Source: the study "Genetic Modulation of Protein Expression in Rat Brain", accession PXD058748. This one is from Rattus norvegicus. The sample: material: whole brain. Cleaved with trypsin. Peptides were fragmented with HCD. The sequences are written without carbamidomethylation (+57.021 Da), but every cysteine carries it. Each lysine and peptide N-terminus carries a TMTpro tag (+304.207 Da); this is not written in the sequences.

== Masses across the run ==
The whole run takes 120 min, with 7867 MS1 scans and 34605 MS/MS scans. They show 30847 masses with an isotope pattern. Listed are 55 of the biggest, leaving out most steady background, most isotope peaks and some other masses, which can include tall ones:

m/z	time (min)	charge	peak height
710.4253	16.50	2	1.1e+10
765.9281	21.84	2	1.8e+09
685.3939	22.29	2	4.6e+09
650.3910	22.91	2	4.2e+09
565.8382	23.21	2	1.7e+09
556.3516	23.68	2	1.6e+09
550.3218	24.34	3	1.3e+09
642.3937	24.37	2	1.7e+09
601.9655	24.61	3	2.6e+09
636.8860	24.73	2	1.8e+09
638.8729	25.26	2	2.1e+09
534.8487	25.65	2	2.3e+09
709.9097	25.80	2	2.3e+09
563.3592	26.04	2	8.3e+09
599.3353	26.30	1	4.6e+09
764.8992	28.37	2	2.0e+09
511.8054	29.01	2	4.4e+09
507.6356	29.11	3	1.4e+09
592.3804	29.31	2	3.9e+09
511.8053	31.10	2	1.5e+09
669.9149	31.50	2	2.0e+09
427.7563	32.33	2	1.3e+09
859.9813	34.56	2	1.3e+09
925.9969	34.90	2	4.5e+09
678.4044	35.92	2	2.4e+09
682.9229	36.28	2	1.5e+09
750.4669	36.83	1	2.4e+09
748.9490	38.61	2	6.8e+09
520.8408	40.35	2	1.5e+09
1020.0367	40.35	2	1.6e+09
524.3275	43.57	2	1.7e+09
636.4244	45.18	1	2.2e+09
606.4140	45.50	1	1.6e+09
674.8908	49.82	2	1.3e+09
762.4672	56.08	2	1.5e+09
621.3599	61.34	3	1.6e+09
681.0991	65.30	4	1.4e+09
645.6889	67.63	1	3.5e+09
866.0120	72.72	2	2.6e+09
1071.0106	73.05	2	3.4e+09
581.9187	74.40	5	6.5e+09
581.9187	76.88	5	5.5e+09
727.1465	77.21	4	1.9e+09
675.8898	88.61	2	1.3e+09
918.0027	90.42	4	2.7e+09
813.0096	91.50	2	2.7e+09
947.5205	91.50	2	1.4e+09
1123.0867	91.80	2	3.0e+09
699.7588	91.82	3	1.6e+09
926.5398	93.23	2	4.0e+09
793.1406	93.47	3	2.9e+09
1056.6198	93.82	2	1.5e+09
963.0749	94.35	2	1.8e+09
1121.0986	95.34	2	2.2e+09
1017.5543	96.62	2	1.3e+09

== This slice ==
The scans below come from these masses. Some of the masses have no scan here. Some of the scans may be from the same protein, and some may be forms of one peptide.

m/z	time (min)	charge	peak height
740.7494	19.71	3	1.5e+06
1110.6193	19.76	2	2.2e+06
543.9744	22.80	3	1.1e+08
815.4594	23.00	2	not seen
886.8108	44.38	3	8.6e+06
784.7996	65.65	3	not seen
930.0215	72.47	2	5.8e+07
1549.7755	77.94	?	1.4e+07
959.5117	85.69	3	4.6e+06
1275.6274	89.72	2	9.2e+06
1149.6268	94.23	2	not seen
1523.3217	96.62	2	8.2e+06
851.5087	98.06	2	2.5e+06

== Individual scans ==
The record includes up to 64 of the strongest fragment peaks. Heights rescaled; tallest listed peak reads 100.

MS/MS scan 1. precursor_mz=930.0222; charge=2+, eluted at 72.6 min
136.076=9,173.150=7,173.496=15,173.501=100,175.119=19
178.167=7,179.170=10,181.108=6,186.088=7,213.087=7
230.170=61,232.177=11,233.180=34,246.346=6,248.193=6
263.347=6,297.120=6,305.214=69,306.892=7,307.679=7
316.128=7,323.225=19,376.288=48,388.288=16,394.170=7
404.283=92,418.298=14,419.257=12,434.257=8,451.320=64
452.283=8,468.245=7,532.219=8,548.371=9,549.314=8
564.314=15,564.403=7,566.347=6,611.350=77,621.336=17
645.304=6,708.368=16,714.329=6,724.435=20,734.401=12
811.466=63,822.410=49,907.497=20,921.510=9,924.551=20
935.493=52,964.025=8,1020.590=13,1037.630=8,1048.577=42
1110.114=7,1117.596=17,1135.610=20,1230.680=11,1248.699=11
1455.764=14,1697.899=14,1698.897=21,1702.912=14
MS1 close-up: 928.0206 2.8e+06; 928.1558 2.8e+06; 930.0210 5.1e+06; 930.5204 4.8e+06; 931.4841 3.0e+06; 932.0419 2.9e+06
Likeliest peptide: VCGSNLLSICK (confident)
Matched peaks: 305.214 -> cleaved tag | 376.288 -> a1+ | 404.283 -> b1+ | 451.320 -> y1+ | 564.314 -> b2+ | 611.350 -> y2+ | 621.336 -> b3+ | 708.368 -> b4+ | 724.435 -> y3+ | 811.466 -> y4+ | 822.410 -> b5+ | 907.497 -> a6+ | 921.510 -> precursor-NH3++ | 924.551 -> y5+ | 935.493 -> b6+ | 1020.590 -> a7+ | 1037.630 -> y6+ | 1048.577 -> b7+ | 1117.596 -> b8-H2O+ | 1135.610 -> b8+ | 1230.680 -> b9-H2O+ | 1248.699 -> b9+ | 1455.764 -> y10+

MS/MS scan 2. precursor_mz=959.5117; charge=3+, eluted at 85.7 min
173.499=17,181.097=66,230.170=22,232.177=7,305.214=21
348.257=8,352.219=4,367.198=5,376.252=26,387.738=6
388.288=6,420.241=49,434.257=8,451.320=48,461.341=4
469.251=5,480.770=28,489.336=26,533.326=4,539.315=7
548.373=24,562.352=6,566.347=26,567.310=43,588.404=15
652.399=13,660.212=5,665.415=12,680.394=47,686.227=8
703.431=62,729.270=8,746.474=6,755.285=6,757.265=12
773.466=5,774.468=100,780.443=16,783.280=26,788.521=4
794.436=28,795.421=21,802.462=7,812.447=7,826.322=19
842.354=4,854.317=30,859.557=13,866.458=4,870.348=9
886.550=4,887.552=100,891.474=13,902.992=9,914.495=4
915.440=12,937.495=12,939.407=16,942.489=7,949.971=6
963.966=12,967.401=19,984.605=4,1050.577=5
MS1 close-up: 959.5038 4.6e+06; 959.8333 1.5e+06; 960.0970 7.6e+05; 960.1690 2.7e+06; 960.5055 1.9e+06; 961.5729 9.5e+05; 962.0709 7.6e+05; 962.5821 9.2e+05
Likeliest peptide: EVFDAAIVAGIQHSDSQQQPK (probable)
Matched peaks: 305.214 -> cleaved tag | 434.257 -> b1+ | 451.320 -> y1+ | 533.326 -> b2+ | 548.373 -> y2+ | 652.399 -> a3+ | 680.394 -> b3+ | 795.421 -> b4+ | 866.458 -> b5+ | 937.495 -> b6+ | 1050.577 -> b7+

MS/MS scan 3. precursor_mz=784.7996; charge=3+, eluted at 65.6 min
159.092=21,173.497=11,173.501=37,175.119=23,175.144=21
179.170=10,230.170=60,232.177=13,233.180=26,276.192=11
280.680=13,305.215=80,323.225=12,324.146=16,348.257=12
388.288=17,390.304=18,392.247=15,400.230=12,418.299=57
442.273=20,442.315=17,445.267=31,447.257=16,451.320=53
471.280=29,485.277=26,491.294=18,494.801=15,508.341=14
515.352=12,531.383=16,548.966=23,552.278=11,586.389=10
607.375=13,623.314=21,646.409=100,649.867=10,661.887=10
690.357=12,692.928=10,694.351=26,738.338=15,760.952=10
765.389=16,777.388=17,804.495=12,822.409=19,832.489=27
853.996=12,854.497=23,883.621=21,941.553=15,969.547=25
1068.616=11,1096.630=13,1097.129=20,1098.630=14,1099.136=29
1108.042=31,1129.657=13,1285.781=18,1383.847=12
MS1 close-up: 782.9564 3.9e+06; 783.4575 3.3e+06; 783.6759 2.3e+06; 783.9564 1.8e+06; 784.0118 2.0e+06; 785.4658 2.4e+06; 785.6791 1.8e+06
Likeliest peptide: ILDWHVANTDKK (confident)
Matched peaks: 159.092 -> W immonium | 305.215 -> cleaved tag | 390.304 -> a1+ | 418.299 -> b1+ | 442.315 -> y2++ | 451.320 -> y1+ | 485.277 -> b5++ | 531.383 -> b2+ | 607.375 -> y5++ | 646.409 -> b3+ | 760.952 -> y8++ | 804.495 -> a4+ | 832.489 -> b4+ | 853.996 -> y9++ | 854.497 -> y9++ isotope | 883.621 -> y2+ | 941.553 -> a5+ | 969.547 -> b5+ | 1068.616 -> b6+ | 1383.847 -> y7+

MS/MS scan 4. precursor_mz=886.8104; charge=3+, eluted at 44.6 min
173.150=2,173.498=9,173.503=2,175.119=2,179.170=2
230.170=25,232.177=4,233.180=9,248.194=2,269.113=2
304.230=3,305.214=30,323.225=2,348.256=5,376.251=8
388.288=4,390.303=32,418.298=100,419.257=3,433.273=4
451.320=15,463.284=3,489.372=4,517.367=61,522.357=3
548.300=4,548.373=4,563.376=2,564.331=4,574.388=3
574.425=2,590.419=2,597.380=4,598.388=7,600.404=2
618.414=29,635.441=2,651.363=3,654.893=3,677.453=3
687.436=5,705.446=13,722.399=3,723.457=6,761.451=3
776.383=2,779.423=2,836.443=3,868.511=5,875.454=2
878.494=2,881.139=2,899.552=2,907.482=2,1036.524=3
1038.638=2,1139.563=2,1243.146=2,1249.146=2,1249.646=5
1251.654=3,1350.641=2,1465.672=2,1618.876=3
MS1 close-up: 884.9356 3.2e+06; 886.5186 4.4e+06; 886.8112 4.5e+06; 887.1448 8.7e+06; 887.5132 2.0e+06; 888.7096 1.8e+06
Likeliest peptide: ASTSAGGAEQADDKYFK (confident)
Matched peaks: 305.214 -> cleaved tag | 348.256 -> a1+ | 376.251 -> b1+ | 451.320 -> y1+ | 463.284 -> b2+ | 564.331 -> b3+ | 597.380 -> y4++ | 598.388 -> y2+ | 651.363 -> b4+ | 654.893 -> y5++ | 722.399 -> b5+ | 761.451 -> y3+ | 779.423 -> b6+ | 836.443 -> b7+ | 881.139 -> precursor-NH3+++ | 907.482 -> b8+ | 1036.524 -> b9+ | 1350.641 -> b12+ | 1465.672 -> b13+

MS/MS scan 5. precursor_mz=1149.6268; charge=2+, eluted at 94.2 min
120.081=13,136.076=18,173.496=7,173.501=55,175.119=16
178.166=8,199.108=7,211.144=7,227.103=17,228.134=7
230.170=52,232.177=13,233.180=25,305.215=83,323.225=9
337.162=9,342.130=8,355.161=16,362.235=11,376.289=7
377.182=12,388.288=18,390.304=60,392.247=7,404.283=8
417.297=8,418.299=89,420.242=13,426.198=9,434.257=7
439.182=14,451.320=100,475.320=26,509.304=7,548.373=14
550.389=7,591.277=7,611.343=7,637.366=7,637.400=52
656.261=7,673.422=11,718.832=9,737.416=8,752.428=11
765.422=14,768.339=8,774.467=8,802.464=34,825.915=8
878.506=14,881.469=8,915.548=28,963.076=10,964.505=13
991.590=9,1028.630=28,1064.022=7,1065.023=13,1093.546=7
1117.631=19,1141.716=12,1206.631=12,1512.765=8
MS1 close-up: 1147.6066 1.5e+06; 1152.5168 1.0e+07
Likeliest peptide: IGPTELLIEM[Oxidation]EDWK (confident)
Matched peaks: 305.215 -> cleaved tag | 390.304 -> a1+ | 418.299 -> b1+ | 451.320 -> y1+ | 475.320 -> b2+ | 637.400 -> y2+ | 673.422 -> b4+ | 752.428 -> y3+ | 774.467 -> a5+ | 802.464 -> b5+ | 881.469 -> y4+ | 915.548 -> b6+ | 964.505 -> y5-CH4SO+ | 1028.630 -> b7+ | 1093.546 -> y6-CH4SO+ | 1117.631 -> precursor-CH4SO++ | 1141.716 -> b8+ | 1206.631 -> y7-CH4SO+

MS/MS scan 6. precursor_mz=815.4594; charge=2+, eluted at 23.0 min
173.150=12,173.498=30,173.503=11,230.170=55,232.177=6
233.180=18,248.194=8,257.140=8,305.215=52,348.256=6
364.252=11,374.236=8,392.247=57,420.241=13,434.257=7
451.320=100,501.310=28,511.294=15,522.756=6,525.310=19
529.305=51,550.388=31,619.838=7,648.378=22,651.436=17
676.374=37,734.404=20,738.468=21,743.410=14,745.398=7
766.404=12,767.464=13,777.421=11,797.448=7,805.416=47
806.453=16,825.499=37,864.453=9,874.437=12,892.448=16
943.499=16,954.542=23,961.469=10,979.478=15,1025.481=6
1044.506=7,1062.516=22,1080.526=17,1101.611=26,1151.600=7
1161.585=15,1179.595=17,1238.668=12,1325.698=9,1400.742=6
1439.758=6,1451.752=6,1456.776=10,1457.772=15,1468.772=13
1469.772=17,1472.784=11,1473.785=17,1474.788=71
Likeliest peptide: SHFESSTVK (confident)
Matched peaks: 305.215 -> cleaved tag | 364.252 -> a1+ | 392.247 -> b1+ | 451.320 -> y1+ | 501.310 -> a2+ | 511.294 -> b2-H2O+ | 529.305 -> b2+ | 550.388 -> y2+ | 619.838 -> y8++ | 648.378 -> a3+ | 651.436 -> y3+ | 676.374 -> b3+ | 738.468 -> y4+ | 777.421 -> a4+ | 805.416 -> b4+ | 806.453 -> precursor-H2O++ | 825.499 -> y5+ | 864.453 -> a5+ | 874.437 -> b5-H2O+ | 892.448 -> b5+ | 954.542 -> y6+ | 961.469 -> b6-H2O+ | 979.478 -> b6+ | 1062.516 -> b7-H2O+ | 1080.526 -> b7+ | 1101.611 -> y7+ | 1151.600 -> a8+ | 1161.585 -> b8-H2O+ | 1179.595 -> b8+ | 1238.668 -> y8+

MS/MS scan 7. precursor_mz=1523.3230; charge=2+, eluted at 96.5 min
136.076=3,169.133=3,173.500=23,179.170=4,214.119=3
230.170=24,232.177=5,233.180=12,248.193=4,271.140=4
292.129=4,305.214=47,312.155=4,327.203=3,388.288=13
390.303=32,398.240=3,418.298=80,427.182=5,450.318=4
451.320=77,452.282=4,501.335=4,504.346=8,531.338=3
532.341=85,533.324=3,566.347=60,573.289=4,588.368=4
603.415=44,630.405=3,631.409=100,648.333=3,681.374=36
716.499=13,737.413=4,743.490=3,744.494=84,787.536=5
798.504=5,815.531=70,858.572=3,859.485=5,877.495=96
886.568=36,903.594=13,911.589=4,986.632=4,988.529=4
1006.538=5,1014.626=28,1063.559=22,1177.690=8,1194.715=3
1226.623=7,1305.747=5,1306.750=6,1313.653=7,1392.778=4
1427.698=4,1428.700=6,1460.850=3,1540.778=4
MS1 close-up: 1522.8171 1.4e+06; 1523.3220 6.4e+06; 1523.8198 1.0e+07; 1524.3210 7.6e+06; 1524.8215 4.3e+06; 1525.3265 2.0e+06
Likeliest peptide: INVLAAQYQSLLNSYGEPVDDK (confident)
Matched peaks: 136.076 -> Y immonium | 214.119 -> NV internal | 271.140 -> AAQ internal | 292.129 -> QY internal | 305.214 -> cleaved tag | 312.155 -> PVD internal | 327.203 -> NVL internal | 390.303 -> a1+ | 398.240 -> NVLA internal | 418.298 -> b1+ | 427.182 -> PVDD internal | 451.320 -> y1+ | 504.346 -> a2+ | 532.341 -> b2+ | 566.347 -> y2+ | 603.415 -> a3+ | 631.409 -> b3+ | 681.374 -> y3+ | 716.499 -> a4+ | 744.494 -> b4+ | 787.536 -> a5+ | 798.504 -> b5-NH3+ | 815.531 -> b5+ | 858.572 -> a6+ | 859.485 -> y5-H2O+ | 877.495 -> y5+ | 886.568 -> b6+ | 986.632 -> a7+ | 988.529 -> y6-H2O+ | 1006.538 -> y6+ | 1014.626 -> b7+ | 1063.559 -> y7+ | 1177.690 -> b8+ | 1226.623 -> y8+ | 1305.747 -> b9+ | 1306.750 -> b9+ isotope | 1313.653 -> y9+ | 1392.778 -> b10+ | 1427.698 -> y10+ | 1428.700 -> y10+ isotope | 1540.778 -> y11+

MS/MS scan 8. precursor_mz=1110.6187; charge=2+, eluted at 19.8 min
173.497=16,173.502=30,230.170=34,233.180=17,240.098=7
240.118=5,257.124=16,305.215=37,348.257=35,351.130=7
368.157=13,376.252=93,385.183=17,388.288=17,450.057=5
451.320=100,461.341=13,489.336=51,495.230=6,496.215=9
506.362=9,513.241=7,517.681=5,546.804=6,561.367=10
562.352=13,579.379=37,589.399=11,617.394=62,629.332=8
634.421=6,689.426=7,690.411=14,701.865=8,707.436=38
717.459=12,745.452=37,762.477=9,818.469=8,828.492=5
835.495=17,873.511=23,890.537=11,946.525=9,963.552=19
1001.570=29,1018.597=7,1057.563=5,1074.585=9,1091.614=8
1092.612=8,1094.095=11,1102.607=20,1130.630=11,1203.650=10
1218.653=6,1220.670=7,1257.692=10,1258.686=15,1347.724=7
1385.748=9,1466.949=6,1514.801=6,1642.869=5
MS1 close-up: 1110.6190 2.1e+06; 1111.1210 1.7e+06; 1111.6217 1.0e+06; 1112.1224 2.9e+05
Likeliest peptide: ALQQQQQQQQQQK (confident)
Matched peaks: 257.124 -> QQ internal | 305.215 -> cleaved tag | 348.257 -> a1+ | 376.252 -> b1+ | 385.183 -> QQQ internal | 451.320 -> y1+ | 461.341 -> a2+ | 489.336 -> b2+ | 513.241 -> QQQQ internal | 561.367 -> y2-H2O+ | 562.352 -> y2-NH3+ | 579.379 -> y2+ | 589.399 -> a3+ | 617.394 -> b3+ | 689.426 -> y3-H2O+ | 690.411 -> y3-NH3+ | 707.436 -> y3+ | 717.459 -> a4+ | 745.452 -> b4+ | 818.469 -> y4-NH3+ | 835.495 -> y4+ | 873.511 -> b5+ | 946.525 -> y5-NH3+ | 963.552 -> y5+ | 1001.570 -> b6+ | 1074.585 -> y6-NH3+ | 1091.614 -> y6+ | 1092.612 -> y6+ isotope | 1257.692 -> b8+ | 1258.686 -> b8+ isotope | 1347.724 -> y8+ | 1385.748 -> b9+

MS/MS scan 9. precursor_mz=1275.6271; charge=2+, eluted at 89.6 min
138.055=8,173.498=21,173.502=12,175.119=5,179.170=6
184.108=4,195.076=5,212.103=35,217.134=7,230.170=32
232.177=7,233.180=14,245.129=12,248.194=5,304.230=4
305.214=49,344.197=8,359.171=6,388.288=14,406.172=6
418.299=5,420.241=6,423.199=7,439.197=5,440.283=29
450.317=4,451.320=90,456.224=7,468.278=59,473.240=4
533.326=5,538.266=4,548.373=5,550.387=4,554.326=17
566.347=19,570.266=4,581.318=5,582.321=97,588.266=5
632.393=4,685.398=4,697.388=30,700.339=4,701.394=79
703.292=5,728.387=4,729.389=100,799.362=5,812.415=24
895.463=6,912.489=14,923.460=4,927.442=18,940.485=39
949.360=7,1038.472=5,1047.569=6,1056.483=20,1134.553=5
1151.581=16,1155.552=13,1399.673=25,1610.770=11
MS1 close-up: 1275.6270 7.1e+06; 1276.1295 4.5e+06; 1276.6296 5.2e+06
Likeliest peptide: YNFPNPNPFVEDDMDK (confident)
Matched peaks: 184.108 -> PN-CO internal | 212.103 -> PN internal | 217.134 -> FP-CO internal | 245.129 -> FP internal | 305.214 -> cleaved tag | 344.197 -> PFV internal | 359.171 -> NFP internal | 423.199 -> PNPN internal | 440.283 -> a1+ | 451.320 -> y1+ | 456.224 -> FPNP internal | 468.278 -> b1+ | 473.240 -> PFVE internal | 554.326 -> a2+ | 566.347 -> y2+ | 582.321 -> b2+ | 588.266 -> PFVED internal | 697.388 -> y3+ | 700.339 -> y9++ | 701.394 -> a3+ | 703.292 -> PFVEDD internal | 729.389 -> b3+ | 812.415 -> y4+ | 912.489 -> a5+ | 923.460 -> b5-NH3+ | 927.442 -> y5+ | 940.485 -> b5+ | 1038.472 -> y6-H2O+ | 1056.483 -> y6+ | 1134.553 -> b7-NH3+ | 1151.581 -> b7+ | 1155.552 -> y7+ | 1399.673 -> y9+ | 1610.770 -> y11+

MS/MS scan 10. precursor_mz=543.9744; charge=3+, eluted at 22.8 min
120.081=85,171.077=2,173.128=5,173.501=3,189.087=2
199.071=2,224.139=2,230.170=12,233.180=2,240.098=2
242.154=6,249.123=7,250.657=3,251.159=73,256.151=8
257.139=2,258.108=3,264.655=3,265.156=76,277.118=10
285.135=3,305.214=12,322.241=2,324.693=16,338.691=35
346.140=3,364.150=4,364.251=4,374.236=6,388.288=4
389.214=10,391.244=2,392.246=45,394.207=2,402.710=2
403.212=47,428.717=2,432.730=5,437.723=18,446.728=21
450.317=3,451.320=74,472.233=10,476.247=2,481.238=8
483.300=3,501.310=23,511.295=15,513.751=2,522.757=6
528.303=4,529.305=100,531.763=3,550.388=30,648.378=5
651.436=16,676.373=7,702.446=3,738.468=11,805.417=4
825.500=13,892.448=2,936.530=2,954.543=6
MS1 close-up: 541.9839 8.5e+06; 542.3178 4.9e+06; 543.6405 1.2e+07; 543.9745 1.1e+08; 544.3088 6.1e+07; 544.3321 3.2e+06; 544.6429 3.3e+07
Same neutral mass as scan 6, in a different charge state and at about the same time. Recurring here: scan 6's b4+, b5+, y1+, y2+, y3+, y4+, y5+ and y6+.
Likeliest peptide: SHFESSTVK (confident)
Matched peaks: 120.081 -> F immonium | 171.077 -> ST-H2O internal | 189.087 -> ST internal | 249.123 -> FE-CO internal | 256.151 -> b2-H2O++ | 257.139 -> HF-CO internal | 265.156 -> b2++ | 277.118 -> FE internal | 285.135 -> HF internal | 305.214 -> cleaved tag | 338.691 -> b3++ | 346.140 -> FES-H2O internal | 364.150 -> FES internal | 364.251 -> a1+ | 392.246 -> b1+ | 394.207 -> b4-H2O++ | 403.212 -> b4++ | 437.723 -> b5-H2O++ | 446.728 -> b5++ | 451.320 -> y1+ | 481.238 -> b6-H2O++ | 501.310 -> a2+ | 511.295 -> b2-H2O+ | 529.305 -> b2+ | 531.763 -> b7-H2O++ | 550.388 -> y2+ | 648.378 -> a3+ | 651.436 -> y3+ | 676.373 -> b3+ | 738.468 -> y4+ | 805.417 -> b4+ | 825.500 -> y5+ | 892.448 -> b5+ | 936.530 -> y6-H2O+ | 954.543 -> y6+

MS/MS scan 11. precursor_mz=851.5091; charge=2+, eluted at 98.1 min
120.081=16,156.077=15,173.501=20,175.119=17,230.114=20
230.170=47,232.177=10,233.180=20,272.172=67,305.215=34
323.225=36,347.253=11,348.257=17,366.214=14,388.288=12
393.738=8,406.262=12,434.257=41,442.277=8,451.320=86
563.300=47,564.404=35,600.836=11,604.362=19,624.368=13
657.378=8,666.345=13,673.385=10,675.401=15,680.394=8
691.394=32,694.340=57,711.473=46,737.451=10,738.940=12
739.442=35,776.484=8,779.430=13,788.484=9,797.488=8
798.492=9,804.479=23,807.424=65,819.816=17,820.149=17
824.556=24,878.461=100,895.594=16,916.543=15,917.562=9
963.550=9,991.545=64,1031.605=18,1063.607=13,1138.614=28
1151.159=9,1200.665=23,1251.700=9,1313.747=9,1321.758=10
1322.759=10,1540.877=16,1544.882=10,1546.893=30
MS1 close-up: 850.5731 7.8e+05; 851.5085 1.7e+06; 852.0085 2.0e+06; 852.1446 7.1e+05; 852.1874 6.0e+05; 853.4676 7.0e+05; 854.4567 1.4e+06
Likeliest peptide: EEMLALFLK (confident)
Matched peaks: 120.081 -> F immonium | 305.215 -> cleaved tag | 406.262 -> a1+ | 434.257 -> b1+ | 451.320 -> y1+ | 563.300 -> b2+ | 564.404 -> y2+ | 666.345 -> a3+ | 694.340 -> b3+ | 711.473 -> y3+ | 779.430 -> a4+ | 807.424 -> b4+ | 824.556 -> y4+ | 878.461 -> b5+ | 895.594 -> y5+ | 963.550 -> a6+ | 991.545 -> b6+ | 1138.614 -> b7+ | 1251.700 -> b8+

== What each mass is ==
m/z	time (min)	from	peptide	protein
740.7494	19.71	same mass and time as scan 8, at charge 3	ALQQQQQQQQQQK	Gigyf2
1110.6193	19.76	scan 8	ALQQQQQQQQQQK	Gigyf2
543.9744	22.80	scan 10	SHFESSTVK	Epb41l3
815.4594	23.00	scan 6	SHFESSTVK	Epb41l3
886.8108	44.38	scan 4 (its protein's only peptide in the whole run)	ASTSAGGAEQADDKYFK	Peg3 (rests on one peptide)
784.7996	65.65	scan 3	ILDWHVANTDKK	Taldo1
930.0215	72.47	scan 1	VCGSNLLSICK	Plp1
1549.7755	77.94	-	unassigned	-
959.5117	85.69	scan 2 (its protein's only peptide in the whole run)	EVFDAAIVAGIQHSDSQQQPK	Rhou (rests on one peptide)
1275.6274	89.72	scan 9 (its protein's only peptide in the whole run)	YNFPNPNPFVEDDMDK	Eif3d (rests on one peptide)
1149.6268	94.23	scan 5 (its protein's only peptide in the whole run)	IGPTELLIEM[Oxidation]EDWK	Fgb (rests on one peptide)
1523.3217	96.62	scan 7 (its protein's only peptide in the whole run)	INVLAAQYQSLLNSYGEPVDDK	Dnm1l (rests on one peptide)
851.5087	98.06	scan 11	EEMLALFLK	Gigyf2

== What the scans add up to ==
- Scans 8 and 11: 2 peptides of GRB10 interacting GYF protein 2 (Gigyf2, A0A096MKC0). These scans cover residues 46-54 and 975-987 of its 1307 residues.